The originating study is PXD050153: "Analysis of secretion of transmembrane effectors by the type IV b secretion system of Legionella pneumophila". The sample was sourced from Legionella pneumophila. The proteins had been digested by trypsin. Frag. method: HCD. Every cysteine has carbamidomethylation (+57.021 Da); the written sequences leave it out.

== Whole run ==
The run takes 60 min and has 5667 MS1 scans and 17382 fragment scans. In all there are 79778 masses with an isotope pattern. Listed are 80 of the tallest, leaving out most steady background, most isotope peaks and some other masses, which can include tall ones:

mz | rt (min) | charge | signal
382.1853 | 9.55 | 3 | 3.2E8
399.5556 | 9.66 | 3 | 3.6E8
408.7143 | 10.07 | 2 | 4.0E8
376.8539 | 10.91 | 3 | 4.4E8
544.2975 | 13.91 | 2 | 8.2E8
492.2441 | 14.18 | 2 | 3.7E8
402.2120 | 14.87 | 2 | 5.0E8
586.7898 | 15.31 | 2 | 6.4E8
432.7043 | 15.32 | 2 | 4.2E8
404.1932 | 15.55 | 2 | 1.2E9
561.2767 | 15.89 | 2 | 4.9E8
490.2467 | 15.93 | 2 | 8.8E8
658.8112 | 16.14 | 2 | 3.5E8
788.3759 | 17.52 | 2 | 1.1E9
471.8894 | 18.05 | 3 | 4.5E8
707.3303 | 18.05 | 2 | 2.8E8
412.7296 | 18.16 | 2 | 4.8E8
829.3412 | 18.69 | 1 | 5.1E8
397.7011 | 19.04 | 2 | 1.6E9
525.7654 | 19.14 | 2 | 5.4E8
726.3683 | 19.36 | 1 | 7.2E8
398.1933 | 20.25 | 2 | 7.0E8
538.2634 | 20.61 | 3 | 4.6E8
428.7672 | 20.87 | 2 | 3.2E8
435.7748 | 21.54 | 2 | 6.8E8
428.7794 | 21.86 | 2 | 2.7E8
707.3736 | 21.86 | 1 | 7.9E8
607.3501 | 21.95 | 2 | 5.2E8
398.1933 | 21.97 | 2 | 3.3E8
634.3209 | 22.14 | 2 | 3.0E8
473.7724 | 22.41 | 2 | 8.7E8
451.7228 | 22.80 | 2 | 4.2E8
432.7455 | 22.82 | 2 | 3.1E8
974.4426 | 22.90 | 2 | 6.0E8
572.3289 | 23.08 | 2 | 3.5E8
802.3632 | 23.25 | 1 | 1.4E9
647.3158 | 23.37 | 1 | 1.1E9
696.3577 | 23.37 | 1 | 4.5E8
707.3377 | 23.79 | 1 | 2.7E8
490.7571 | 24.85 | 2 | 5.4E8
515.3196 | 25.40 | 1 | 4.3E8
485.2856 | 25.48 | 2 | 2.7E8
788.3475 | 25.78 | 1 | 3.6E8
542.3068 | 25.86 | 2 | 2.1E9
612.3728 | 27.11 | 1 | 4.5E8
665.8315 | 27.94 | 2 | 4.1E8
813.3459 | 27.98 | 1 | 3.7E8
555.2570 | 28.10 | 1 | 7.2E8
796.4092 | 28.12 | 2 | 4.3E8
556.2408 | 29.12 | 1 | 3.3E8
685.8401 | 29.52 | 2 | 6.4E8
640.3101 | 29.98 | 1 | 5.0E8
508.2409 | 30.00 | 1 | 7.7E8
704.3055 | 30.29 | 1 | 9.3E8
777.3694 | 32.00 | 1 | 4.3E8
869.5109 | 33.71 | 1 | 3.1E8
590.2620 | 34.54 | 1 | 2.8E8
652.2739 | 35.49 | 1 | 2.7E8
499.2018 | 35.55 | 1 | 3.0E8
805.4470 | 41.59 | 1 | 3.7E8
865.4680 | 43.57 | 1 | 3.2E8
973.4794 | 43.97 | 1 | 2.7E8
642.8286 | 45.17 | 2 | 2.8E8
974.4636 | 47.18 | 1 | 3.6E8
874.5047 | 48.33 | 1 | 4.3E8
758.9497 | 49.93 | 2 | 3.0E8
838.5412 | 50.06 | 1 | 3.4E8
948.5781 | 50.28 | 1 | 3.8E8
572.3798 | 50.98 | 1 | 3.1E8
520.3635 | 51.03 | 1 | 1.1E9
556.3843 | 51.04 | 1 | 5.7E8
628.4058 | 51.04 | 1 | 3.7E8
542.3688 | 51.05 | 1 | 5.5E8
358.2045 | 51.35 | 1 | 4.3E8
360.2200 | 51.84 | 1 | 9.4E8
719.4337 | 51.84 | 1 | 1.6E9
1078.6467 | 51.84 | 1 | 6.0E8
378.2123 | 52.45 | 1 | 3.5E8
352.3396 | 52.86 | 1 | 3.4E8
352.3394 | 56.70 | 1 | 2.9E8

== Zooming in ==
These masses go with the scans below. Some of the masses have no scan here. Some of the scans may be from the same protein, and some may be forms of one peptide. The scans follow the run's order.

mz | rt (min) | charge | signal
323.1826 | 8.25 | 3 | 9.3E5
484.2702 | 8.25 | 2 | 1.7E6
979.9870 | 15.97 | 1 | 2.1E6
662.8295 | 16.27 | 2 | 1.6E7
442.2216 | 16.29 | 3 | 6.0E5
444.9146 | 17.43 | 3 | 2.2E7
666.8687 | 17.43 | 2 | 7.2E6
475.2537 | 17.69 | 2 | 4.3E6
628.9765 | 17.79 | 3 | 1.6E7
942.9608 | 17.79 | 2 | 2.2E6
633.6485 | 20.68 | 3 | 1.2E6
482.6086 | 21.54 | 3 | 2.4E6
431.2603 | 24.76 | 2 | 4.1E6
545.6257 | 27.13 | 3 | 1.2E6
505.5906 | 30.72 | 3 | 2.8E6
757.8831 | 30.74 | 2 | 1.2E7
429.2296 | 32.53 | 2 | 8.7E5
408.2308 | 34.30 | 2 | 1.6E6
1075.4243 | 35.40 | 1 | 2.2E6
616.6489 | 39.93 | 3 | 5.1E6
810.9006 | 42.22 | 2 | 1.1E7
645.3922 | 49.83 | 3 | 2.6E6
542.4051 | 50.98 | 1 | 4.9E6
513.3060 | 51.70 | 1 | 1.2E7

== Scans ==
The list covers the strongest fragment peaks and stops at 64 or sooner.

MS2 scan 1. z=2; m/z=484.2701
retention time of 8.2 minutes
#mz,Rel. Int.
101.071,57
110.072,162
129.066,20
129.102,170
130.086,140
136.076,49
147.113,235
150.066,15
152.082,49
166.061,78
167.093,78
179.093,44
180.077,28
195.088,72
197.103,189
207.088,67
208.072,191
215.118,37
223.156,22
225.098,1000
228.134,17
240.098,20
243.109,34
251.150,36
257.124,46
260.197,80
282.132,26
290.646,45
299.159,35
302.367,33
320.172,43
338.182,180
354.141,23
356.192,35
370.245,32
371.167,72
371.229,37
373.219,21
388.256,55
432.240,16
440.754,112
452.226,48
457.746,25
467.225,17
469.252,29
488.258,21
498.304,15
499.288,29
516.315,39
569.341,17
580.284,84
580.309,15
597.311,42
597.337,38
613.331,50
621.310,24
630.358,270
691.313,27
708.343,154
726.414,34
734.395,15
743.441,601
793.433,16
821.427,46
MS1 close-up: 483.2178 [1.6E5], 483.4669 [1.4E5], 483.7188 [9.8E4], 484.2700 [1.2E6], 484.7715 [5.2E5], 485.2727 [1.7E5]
Peaks accounted for: 147.11: y1; 260.20: y2; 388.26: y3; 516.32: y4; 630.36: y5; 743.44: y6; 440.75: y7^2; 225.10: b2; 338.18: b3; 452.23: b4; 580.28: b5; 290.65: b5^2; 708.34: b6; 821.43: b7; 129.10: y1-H2O; 130.09: y1-NH3; 370.25: y3-H2O; 371.23: y3-NH3; 498.30: y4-H2O; 499.29: y4-NH3; 613.33: y5-NH3; 726.41: y6-NH3; 432.24: y7-NH3^2; 207.09: b2-H2O; 320.17: b3-H2O; 282.13: b5-NH3^2; 691.31: b6-NH3; 197.10: a2; 793.43: a7; 223.16: internal HL-CO; 228.13: internal LN; 243.11: internal NQ; 251.15: internal HL; 257.12: internal QQ; 356.19: internal LNQ; 371.17: internal NQQ; 101.07: Q immonium; 110.07: H immonium
Plausible peptides:
* SHLNQQIK, probability 0.99

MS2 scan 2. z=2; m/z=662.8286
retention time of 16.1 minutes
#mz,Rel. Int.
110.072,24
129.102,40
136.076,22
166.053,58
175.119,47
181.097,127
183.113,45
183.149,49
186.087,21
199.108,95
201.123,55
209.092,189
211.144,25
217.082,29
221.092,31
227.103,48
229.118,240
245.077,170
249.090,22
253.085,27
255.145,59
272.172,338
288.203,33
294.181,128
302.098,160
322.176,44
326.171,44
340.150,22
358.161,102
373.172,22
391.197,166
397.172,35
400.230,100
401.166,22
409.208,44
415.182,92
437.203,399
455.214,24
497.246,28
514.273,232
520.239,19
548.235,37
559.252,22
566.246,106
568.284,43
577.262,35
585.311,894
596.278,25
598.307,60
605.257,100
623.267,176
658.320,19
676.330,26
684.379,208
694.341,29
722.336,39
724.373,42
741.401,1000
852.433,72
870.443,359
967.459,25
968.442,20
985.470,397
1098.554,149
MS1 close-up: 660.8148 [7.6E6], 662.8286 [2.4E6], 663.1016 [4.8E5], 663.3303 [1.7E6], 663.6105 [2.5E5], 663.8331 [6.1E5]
Peaks accounted for: 175.12: y1; 272.17: y2; 400.23: y3; 514.27: y4; 585.31: y5; 684.38: y6; 741.40: y7; 870.44: y8; 985.47: y9; 1098.55: y10; 598.31: y11^2; 227.10: b2; 455.21: b4; 255.15: y2-NH3; 497.25: y4-NH3; 568.28: y5-NH3; 724.37: y7-NH3; 852.43: y8-H2O; 967.46: y9-H2O; 968.44: y9-NH3; 209.09: b2-H2O; 322.18: b3-H2O; 437.20: b4-H2O; 566.25: b5-H2O; 623.27: b6-H2O; 722.34: b7-H2O; 199.11: a2; 183.15: internal PL-CO; 186.09: internal AN; 201.12: internal LD-CO; 211.14: internal PL; 217.08: internal DE-CO; 229.12: internal LD; 245.08: internal DE; 302.10: internal DEG; 326.17: internal PLD; 340.15: internal LDE-H2O; 358.16: internal LDE; 401.17: internal DEGV; 415.18: internal LDEG
Plausible peptides:
* EPLDEGVANQPR, probability 0.99

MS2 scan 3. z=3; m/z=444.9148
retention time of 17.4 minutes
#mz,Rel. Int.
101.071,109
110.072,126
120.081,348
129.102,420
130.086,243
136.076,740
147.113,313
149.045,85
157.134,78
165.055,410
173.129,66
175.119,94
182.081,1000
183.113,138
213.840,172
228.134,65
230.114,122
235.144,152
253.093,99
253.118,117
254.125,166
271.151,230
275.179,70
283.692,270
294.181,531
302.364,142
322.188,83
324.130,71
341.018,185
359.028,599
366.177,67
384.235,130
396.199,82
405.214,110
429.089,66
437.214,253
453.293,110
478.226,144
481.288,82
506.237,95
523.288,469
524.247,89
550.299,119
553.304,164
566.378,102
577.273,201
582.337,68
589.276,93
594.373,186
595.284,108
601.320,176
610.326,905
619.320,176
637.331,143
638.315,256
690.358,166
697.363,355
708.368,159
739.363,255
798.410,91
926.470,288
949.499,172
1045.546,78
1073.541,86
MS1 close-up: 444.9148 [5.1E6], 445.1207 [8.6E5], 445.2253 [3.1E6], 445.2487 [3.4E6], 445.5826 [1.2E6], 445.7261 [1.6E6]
Peaks accounted for: 147.11: y1; 294.18: y2; 523.29: y4; 638.32: y5; 739.36: y6; 949.50: y8; 553.30: y9^2; 610.33: y10^2; 228.13: b2; 384.24: b3; 481.29: b4; 594.37: b5; 129.10: y1-H2O; 130.09: y1-NH3; 405.21: y3-NH3; 601.32: y10-H2O^2; 453.29: a4; 566.38: a5; 101.07: Q immonium; 120.08: F immonium
Plausible peptides:
* INRPLTDTQFK, probability 0.99

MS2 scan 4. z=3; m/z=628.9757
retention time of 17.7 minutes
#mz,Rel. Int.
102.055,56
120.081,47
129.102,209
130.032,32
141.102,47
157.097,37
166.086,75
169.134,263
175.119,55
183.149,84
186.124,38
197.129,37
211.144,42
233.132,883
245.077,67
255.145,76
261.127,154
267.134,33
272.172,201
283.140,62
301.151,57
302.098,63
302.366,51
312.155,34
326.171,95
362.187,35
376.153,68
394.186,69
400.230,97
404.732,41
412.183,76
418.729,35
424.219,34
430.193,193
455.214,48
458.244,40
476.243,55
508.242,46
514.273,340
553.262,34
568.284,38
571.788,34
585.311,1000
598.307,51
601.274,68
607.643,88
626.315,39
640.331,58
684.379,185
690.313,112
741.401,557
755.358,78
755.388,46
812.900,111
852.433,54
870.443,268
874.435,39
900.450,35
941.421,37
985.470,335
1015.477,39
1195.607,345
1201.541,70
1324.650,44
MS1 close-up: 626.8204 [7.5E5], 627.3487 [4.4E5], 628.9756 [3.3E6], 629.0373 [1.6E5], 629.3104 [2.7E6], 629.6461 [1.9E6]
Compared with scan 2, the neutral mass is about 560.26 Da heavier. The peaks in common include scan 2's y3, y4, y5, y6, y7, y8, y9 and y11^2. Moved by the same mass: that scan's b4 to 1015.48 (b9 here).
Peaks accounted for: 175.12: y1; 272.17: y2; 400.23: y3; 514.27: y4; 585.31: y5; 684.38: y6; 741.40: y7; 870.44: y8; 985.47: y9; 1195.61: y11; 598.31: y11^2; 1324.65: y12; 755.39: y14^2; 812.90: y15^2; 261.13: b2; 376.15: b3; 690.31: b6; 394.19: b7^2; 900.45: b8; 1015.48: b9; 508.24: b9^2; 1201.54: b11; 601.27: b11^2; 255.15: y2-NH3; 568.28: y5-NH3; 852.43: y8-H2O; 197.13: b2-CH4SO; 312.16: b3-CH4SO; 626.32: b6-CH4SO; 233.13: a2; 607.64: precursor-CH4SO^3; 129.10: internal GV-CO; 157.10: internal GV; 183.15: internal PL-CO; 186.12: internal GK; 211.14: internal PL; 245.08: internal DE; 301.15: internal DGK; 302.10: internal DEG; 326.17: internal PLD; 430.19: internal DGKE; 455.21: internal EPLD; 102.06: E immonium
Plausible peptides:
* M(+15.99)IDGKEPLDEGVANQPR, probability 0.99

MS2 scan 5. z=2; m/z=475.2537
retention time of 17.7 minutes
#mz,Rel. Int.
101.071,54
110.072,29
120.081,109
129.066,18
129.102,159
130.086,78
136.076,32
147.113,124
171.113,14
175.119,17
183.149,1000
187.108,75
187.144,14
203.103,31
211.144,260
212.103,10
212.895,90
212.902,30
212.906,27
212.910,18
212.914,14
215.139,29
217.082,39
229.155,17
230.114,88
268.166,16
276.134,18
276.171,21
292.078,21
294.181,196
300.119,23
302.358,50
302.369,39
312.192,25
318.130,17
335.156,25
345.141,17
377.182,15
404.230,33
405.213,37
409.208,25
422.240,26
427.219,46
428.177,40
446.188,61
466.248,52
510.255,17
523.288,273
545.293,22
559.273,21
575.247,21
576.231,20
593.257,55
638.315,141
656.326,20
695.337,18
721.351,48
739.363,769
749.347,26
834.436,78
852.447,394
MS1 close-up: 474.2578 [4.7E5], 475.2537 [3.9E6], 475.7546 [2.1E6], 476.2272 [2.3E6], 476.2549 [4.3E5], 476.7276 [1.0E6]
Compared with scan 3, the neutral mass is about 383.23 Da lighter. Recurring here: that scan's y1, y2, y4, y5 and y6. Shifted by that mass: that scan's b5 to 211.14 (b2 here).
Peaks accounted for: 147.11: y1; 294.18: y2; 422.24: y3; 523.29: y4; 638.32: y5; 739.36: y6; 852.45: y7; 211.14: b2; 312.19: b3; 427.22: b4; 656.33: b6; 129.10: y1-H2O; 130.09: y1-NH3; 276.17: y2-H2O; 404.23: y3-H2O; 405.21: y3-NH3; 721.35: y6-H2O; 834.44: y7-H2O; 409.21: b4-H2O; 510.26: b5-H2O; 183.15: a2; 466.25: precursor-H2O^2; 187.14: internal LT-CO; 212.10: internal TQ-H2O; 215.14: internal LT; 217.08: internal TD; 230.11: internal TQ; 276.13: internal QF; 300.12: internal TDT-H2O; 318.13: internal TDT; 345.14: internal DTQ; 377.18: internal TQF; 446.19: internal TDTQ; 101.07: Q immonium; 120.08: F immonium
Plausible peptides:
* PLTDTQFK, probability 0.99

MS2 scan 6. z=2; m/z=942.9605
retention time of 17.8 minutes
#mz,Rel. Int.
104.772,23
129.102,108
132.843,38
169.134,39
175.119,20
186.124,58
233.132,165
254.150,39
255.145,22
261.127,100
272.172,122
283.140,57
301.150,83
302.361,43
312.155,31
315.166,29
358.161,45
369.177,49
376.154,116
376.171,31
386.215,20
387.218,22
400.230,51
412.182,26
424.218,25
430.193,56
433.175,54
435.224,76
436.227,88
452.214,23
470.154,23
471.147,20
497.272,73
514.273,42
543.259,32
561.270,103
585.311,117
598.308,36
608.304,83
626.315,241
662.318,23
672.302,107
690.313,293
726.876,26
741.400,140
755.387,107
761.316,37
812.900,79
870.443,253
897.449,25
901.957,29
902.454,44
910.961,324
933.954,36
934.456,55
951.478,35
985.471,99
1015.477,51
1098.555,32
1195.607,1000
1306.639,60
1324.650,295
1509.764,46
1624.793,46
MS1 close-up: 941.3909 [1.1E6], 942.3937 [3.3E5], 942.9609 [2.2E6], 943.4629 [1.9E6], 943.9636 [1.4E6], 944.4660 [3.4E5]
The same neutral mass as scan 4, in a different charge state and at about the same time. Shared peaks include scan 4's y7, y8, y9, y11, y11^2, y12, y14^2 and y15^2.
Peaks accounted for: 175.12: y1; 272.17: y2; 400.23: y3; 514.27: y4; 585.31: y5; 741.40: y7; 870.44: y8; 985.47: y9; 1098.56: y10; 1195.61: y11; 598.31: y11^2; 1324.65: y12; 726.88: y13^2; 1509.76: y14; 755.39: y14^2; 1624.79: y15; 812.90: y15^2; 261.13: b2; 376.15: b3; 433.18: b4; 561.27: b5; 690.31: b6; 1015.48: b9; 255.15: y2-NH3; 1306.64: y12-H2O; 312.16: b3-CH4SO; 369.18: b4-CH4SO; 497.27: b5-CH4SO; 543.26: b5-H2O; 626.32: b6-CH4SO; 672.30: b6-H2O; 951.48: b9-CH4SO; 233.13: a2; 662.32: a6; 910.96: precursor-CH4SO^2; 933.95: precursor-H2O^2; 934.46: precursor-NH3^2; 186.12: internal GK; 301.15: internal DGK; 315.17: internal GKE; 358.16: internal LDE; 430.19: internal DGKE
Plausible peptides:
* M(+15.99)IDGKEPLDEGVANQPR, probability 0.99

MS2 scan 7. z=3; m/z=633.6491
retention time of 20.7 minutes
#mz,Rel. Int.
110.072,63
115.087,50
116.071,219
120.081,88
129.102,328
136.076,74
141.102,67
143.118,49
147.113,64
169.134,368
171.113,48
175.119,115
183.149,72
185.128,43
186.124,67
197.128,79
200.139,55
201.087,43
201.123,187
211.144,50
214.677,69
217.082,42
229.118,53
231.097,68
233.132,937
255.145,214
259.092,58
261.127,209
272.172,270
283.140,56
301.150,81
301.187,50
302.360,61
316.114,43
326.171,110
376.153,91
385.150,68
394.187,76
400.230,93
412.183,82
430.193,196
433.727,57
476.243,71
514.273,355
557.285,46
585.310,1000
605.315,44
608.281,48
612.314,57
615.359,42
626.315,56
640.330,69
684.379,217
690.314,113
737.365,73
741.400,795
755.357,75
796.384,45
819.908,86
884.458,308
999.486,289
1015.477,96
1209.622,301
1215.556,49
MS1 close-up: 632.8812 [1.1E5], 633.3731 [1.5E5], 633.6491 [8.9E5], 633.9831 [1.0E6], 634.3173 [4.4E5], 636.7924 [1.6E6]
Relative to scan 6, the neutral mass is about 14.02 Da heavier. Recurring here: scan 6's b6, b9, y1, y2, y3, y4, y5 and y7. Moved by the same mass, divided by the ion's charge: scan 6's y8 to 884.46, y9 to 999.49, y11 to 1209.62, y11^2 to 605.32, y15^2 to 819.91.
Peaks accounted for: 175.12: y1; 272.17: y2; 400.23: y3; 514.27: y4; 585.31: y5; 684.38: y6; 741.40: y7; 884.46: y8; 999.49: y9; 1209.62: y11; 605.32: y11^2; 819.91: y15^2; 261.13: b2; 376.15: b3; 690.31: b6; 394.19: b7^2; 1015.48: b9; 1215.56: b11; 608.28: b11^2; 255.15: y2-NH3; 433.73: y8-H2O^2; 197.13: b2-CH4SO; 626.32: b6-CH4SO; 233.13: a2; 612.31: precursor-CH4SO^3; 143.12: internal VA-CO; 171.11: internal VA; 183.15: internal PL-CO; 186.12: internal GK; 201.09: internal E(+14.02)G; 201.12: internal ID-CO; 211.14: internal PL; 229.12: internal ID; 231.10: internal DE(+14.02)-CO; 259.09: internal DE(+14.02); 301.15: internal DGK; 316.11: internal DE(+14.02)G; 326.17: internal PLD; 430.19: internal DGKE
Plausible peptides:
* M(+15.99)IDGKEPLDE(+14.02)GVANQPR, probability 0.90

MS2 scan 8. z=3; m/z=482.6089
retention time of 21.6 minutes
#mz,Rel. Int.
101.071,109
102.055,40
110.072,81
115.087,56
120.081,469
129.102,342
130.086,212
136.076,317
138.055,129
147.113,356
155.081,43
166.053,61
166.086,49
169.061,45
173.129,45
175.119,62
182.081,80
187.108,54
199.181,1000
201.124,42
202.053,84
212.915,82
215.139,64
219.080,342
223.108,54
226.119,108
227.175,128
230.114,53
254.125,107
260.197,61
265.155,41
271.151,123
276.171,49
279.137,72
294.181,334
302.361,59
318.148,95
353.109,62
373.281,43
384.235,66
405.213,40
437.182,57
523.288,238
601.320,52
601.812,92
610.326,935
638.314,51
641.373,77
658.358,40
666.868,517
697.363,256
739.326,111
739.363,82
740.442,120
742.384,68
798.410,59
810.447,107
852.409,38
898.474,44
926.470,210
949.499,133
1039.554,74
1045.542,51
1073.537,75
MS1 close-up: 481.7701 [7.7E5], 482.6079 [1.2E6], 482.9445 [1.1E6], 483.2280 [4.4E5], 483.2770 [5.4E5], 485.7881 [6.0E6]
Relative to scan 3, this peptide measures about 113.08 Da heavier. Shared peaks include scan 3's y1, y2, y4, y5, y6, y8 and y10^2.
Peaks accounted for: 147.11: y1; 294.18: y2; 523.29: y4; 638.31: y5; 739.36: y6; 949.50: y8; 610.33: y10^2; 666.87: y11^2; 227.18: b2; 129.10: y1-H2O; 130.09: y1-NH3; 276.17: y2-H2O; 405.21: y3-NH3; 601.32: y10-H2O^2; 601.81: y10-NH3^2; 658.36: y11-NH3^2; 199.18: a2; 215.14: internal LT; 230.11: internal TQ; 271.15: internal NR; 384.24: internal INR; 101.07: Q immonium; 120.08: F immonium
Plausible peptides:
* LINRPLTDTQFK, probability 0.99

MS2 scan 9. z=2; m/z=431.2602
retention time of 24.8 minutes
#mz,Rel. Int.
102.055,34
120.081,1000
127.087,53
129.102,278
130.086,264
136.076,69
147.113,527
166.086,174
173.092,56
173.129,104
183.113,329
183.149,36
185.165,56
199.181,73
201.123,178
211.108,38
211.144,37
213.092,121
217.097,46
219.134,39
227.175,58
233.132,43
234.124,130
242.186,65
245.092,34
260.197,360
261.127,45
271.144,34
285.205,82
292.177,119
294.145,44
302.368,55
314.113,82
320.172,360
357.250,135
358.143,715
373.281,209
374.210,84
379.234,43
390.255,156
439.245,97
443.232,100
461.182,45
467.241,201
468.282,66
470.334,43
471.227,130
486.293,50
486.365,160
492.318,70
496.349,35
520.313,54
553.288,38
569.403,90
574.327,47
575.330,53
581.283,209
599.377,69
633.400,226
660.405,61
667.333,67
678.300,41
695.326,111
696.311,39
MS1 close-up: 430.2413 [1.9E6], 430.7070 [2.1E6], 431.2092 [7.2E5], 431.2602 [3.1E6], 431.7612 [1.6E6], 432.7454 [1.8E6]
Peaks accounted for: 147.11: y1; 260.20: y2; 373.28: y3; 486.37: y4; 633.40: y5; 129.10: y1-H2O; 130.09: y1-NH3; 242.19: y2-H2O; 569.40: y5-CH4SO; 211.11: b2-H2O; 358.14: b3-H2O; 471.23: b4-H2O; 102.06: a1; 201.12: a2; 374.21: internal M(+15.99)II
Plausible peptides:
* EVM(+15.99)IIIK, probability 0.99

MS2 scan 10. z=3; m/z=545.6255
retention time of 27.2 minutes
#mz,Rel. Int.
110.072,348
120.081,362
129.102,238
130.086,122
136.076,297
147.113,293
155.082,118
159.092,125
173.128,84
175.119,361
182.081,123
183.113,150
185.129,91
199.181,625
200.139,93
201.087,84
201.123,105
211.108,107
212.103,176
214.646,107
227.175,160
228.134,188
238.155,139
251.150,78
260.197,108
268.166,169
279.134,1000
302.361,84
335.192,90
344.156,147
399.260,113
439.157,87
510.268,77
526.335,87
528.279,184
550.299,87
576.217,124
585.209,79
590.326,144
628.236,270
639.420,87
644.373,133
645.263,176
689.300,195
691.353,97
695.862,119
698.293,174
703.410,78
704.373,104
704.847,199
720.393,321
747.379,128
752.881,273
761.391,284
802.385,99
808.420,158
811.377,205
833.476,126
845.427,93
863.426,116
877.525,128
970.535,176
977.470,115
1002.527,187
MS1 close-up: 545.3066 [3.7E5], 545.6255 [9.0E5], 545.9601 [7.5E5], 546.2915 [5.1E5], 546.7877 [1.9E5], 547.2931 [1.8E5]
Peaks accounted for: 147.11: y1; 260.20: y2; 720.39: y6; 833.48: y7; 970.54: y8; 704.85: y12^2; 761.39: y13^2; 227.18: b2; 802.39: b7; 129.10: y1-H2O; 130.09: y1-NH3; 752.88: y13-NH3^2; 199.18: a2; 439.16: internal DDAH; 110.07: H immonium; 120.08: F immonium
Plausible peptides:
* IIDDAHHLPESFIK, probability 0.99

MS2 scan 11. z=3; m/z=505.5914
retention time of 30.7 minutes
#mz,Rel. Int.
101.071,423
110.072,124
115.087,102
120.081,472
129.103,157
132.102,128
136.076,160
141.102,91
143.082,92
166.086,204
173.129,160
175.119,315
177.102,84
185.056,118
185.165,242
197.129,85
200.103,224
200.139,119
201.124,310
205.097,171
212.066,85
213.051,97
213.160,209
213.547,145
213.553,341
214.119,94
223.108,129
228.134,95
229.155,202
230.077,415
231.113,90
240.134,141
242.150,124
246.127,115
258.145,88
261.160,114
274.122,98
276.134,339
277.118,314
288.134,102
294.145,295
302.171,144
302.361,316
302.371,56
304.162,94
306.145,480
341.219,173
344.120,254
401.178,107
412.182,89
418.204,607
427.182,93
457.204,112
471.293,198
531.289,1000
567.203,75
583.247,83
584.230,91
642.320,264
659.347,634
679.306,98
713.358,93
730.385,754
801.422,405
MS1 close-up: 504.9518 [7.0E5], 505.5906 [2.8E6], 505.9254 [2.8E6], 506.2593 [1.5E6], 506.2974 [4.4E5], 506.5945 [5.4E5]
Peaks accounted for: 175.12: y1; 304.16: y2; 418.20: y3; 531.29: y4; 659.35: y5; 730.39: y6; 801.42: y7; 230.08: b2; 344.12: b3; 457.20: b4; 401.18: y3-NH3; 642.32: y5-NH3; 713.36: y6-NH3; 212.07: b2-H2O; 213.05: b2-NH3; 583.25: b6-H2O; 584.23: b6-NH3; 240.13: internal IGS-H2O; 258.15: internal IGS; 101.07: Q immonium
Plausible peptides:
* DNNIGSLAAQINER, probability 0.99

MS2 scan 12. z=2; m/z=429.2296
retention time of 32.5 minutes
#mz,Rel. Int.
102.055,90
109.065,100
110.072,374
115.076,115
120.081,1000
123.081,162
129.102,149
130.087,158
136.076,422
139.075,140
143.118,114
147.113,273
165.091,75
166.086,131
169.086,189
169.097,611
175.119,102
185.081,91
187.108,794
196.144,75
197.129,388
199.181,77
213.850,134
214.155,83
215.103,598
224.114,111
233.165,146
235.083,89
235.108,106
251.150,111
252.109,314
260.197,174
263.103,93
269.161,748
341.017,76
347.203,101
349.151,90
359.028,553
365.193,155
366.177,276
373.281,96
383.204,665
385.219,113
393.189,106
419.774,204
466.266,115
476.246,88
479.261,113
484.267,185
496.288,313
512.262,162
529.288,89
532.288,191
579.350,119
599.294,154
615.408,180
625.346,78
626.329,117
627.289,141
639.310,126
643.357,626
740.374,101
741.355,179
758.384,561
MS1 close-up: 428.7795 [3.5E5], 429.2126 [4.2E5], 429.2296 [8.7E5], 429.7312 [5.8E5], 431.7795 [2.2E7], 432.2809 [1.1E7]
Peaks accounted for: 269.16: y2; 383.20: y3; 496.29: y4; 643.36: y5; 758.38: y6; 215.10: b2; 251.15: y2-H2O; 365.19: y3-H2O; 366.18: y3-NH3; 479.26: y4-NH3; 626.33: y5-NH3; 740.37: y6-H2O; 741.36: y6-NH3; 187.11: a2; 224.11: internal NH-CO; 235.11: internal DF-CO; 252.11: internal NH; 263.10: internal DF; 512.26: internal FINH; 110.07: H immonium; 120.08: F immonium
Plausible peptides:
* VDFINHL, probability 0.99

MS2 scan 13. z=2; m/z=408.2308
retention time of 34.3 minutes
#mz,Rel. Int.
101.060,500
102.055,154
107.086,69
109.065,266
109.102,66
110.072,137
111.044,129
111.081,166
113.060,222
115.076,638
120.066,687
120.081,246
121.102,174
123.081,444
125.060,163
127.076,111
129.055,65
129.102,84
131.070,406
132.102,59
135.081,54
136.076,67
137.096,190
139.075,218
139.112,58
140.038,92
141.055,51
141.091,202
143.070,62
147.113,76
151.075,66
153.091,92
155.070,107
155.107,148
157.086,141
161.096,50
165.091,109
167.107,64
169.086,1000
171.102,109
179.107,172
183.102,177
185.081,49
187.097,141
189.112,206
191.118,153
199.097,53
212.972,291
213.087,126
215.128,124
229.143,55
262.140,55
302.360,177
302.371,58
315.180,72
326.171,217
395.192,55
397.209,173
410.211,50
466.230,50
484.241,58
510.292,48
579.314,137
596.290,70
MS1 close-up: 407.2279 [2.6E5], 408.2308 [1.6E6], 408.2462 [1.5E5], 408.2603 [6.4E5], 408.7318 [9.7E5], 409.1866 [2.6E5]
Peaks accounted for: 120.07: y1; 326.17: b3; 510.29: b5; 102.06: y1-H2O; 579.31: b6-H2O
Plausible peptides:
* LPDLASVT, probability 0.55
* something else, probability 0.45

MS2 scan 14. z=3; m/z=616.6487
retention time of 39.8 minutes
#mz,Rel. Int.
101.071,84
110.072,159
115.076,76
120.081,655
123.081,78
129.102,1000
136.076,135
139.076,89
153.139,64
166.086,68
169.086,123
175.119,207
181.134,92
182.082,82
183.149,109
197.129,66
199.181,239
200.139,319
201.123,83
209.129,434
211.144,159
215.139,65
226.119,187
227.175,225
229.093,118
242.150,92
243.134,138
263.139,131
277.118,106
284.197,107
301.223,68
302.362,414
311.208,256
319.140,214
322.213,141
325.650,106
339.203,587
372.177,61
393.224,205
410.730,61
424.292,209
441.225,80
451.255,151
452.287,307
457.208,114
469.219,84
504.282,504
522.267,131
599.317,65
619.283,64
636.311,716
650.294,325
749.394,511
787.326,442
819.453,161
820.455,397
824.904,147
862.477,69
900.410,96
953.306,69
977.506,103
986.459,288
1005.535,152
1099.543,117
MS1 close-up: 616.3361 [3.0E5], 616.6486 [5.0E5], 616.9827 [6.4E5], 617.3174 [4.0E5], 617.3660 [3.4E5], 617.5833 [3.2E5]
Peaks accounted for: 175.12: y1; 393.22: y3; 522.27: y4; 636.31: y5; 749.39: y6; 862.48: y7; 977.51: y8; 824.90: y14^2; 200.14: b2; 986.46: b9; 1099.54: b10; 619.28: y5-NH3; 457.21: internal PPFD; 101.07: Q immonium; 120.08: F immonium
Plausible peptides:
* AKPPFDSQDIINEFAR, probability 0.99

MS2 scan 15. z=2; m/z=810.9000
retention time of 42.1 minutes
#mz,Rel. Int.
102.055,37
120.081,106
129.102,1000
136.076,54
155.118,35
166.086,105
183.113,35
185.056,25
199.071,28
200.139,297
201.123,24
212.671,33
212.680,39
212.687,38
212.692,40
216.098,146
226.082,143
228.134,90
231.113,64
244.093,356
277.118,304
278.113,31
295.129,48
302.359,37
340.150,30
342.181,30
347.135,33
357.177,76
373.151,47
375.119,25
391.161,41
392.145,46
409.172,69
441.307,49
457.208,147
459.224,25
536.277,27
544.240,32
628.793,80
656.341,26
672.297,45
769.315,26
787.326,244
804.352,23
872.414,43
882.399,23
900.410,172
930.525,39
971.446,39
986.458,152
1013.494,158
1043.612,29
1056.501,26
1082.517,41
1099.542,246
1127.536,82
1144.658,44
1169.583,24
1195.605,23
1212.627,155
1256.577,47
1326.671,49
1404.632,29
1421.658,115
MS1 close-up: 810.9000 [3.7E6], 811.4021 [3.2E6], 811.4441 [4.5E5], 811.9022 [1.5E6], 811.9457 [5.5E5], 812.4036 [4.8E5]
Relative to scan 14, the neutral mass is about 227.14 Da lighter. The peaks in common include that scan's b2, b9 and b10. Moved by the same mass: scan 14's y3 to 166.09 (y1 here), y4 to 295.13 (y2 here), y5 to 409.17 (y3 here).
Peaks accounted for: 166.09: y1; 295.13: y2; 409.17: y3; 1421.66: y12; 200.14: b2; 656.34: b6; 986.46: b9; 1099.54: b10; 1212.63: b11; 1326.67: b12; 277.12: y2-H2O; 391.16: y3-H2O; 392.15: y3-NH3; 1404.63: y12-NH3; 183.11: b2-NH3; 1082.52: b10-NH3; 1195.61: b11-NH3; 342.18: internal PPF; 357.18: internal QDI; 457.21: internal PPFD; 544.24: internal PPFDS; 672.30: internal PPFDSQ; 102.06: E immonium; 120.08: F immonium
Plausible peptides:
* AKPPFDSQDIINEF, probability 0.98

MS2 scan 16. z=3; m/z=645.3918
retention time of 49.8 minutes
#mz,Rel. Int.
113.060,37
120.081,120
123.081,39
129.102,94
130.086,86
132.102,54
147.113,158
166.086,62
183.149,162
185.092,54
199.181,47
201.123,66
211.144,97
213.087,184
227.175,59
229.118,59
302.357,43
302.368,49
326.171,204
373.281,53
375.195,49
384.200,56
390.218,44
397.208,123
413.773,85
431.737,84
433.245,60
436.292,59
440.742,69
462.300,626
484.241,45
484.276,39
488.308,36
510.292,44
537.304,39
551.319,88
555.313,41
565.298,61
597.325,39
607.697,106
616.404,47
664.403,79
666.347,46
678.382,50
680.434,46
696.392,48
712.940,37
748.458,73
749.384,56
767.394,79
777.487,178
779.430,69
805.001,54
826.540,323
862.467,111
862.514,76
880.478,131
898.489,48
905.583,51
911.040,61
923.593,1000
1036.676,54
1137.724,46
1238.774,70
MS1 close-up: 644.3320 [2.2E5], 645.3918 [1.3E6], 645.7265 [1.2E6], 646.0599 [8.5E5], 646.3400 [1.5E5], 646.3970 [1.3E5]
Peaks accounted for: 147.11: y1; 373.28: y3; 488.31: y4; 616.40: y5; 826.54: y7; 413.77: y7^2; 923.59: y8; 462.30: y8^2; 1036.68: y9; 1137.72: y10; 1238.77: y11; 712.94: y13^2; 748.46: y14^2; 805.00: y15^2; 862.51: y16^2; 911.04: y17^2; 607.70: y17^3; 211.14: b2; 326.17: b3; 510.29: b5; 597.33: b6; 696.39: b7; 898.49: b9; 129.10: y1-H2O; 130.09: y1-NH3; 905.58: y8-H2O; 678.38: b7-H2O; 779.43: b8-H2O; 880.48: b9-H2O; 183.15: a2; 185.09: internal PD-CO; 199.18: internal LI-CO; 201.12: internal VT; 213.09: internal PD; 227.18: internal LI; 229.12: internal DL; 397.21: internal PDLA; 436.29: internal PPIK; 484.24: internal PDLAS; 551.32: internal PPIKD; 664.40: internal PPIKDL; 680.43: internal PIKDLI
Plausible peptides:
* LPDLASVTTLPPIKDLIK, probability 0.99

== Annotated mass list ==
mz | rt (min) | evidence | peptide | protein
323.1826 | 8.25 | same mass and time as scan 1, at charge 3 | SHLNQQIK | SPOR domain-containing protein (A0AAN5PEV8)
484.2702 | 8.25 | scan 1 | SHLNQQIK | SPOR domain-containing protein (A0AAN5PEV8)
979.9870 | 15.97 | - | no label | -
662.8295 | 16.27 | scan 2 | EPLDEGVANQPR | SPOR domain-containing protein (A0AAN5PEV8)
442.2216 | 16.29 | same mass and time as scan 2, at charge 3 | EPLDEGVANQPR | SPOR domain-containing protein (A0AAN5PEV8)
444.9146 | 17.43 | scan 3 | INRPLTDTQFK | SPOR domain-containing protein (A0AAN5PEV8)
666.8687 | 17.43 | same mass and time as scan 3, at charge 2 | INRPLTDTQFK | SPOR domain-containing protein (A0AAN5PEV8)
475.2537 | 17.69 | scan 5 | PLTDTQFK | SPOR domain-containing protein (A0AAN5PEV8)
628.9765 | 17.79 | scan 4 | M(+15.99)IDGKEPLDEGVANQPR | SPOR domain-containing protein (A0AAN5PEV8)
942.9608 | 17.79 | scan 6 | M(+15.99)IDGKEPLDEGVANQPR | SPOR domain-containing protein (A0AAN5PEV8)
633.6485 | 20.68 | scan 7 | M(+15.99)IDGKEPLDE(+14.02)GVANQPR | SPOR domain-containing protein (A0AAN5PEV8)
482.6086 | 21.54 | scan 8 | LINRPLTDTQFK | SPOR domain-containing protein (A0AAN5PEV8)
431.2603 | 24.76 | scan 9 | EVM(+15.99)IIIK | SPOR domain-containing protein (A0AAN5PEV8)
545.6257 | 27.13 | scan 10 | IIDDAHHLPESFIK | SPOR domain-containing protein (A0AAN5PEV8)
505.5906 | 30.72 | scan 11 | DNNIGSLAAQINER | SPOR domain-containing protein (A0AAN5PEV8)
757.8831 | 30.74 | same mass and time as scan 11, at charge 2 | DNNIGSLAAQINER | SPOR domain-containing protein (A0AAN5PEV8)
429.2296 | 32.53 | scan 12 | VDFINHL | SPOR domain-containing protein (A0AAN5PEV8)
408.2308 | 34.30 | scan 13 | LPDLASVT (uncertain) | SPOR domain-containing protein (A0AAN5PEV8), if the peptide is right
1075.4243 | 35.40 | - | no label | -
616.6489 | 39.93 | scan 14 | AKPPFDSQDIINEFAR | SPOR domain-containing protein (A0AAN5PEV8)
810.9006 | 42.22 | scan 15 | AKPPFDSQDIINEF | SPOR domain-containing protein (A0AAN5PEV8)
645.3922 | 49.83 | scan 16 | LPDLASVTTLPPIKDLIK | SPOR domain-containing protein (A0AAN5PEV8)
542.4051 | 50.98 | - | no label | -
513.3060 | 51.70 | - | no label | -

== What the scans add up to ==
- Scans 1, 2, 3, 4, 5, 6, 7, 8, 9, 10, 11, 12, 14, 15 and 16: 13 peptides of SPOR domain-containing protein (JBJ86_05245, A0AAN5PEV8). These scans cover residues 1-17, 29-35, 62-69, 75-90, 98-111, 118-138, 198-209 and 278-295 of its 483 residues. Scan 13 may belong here too.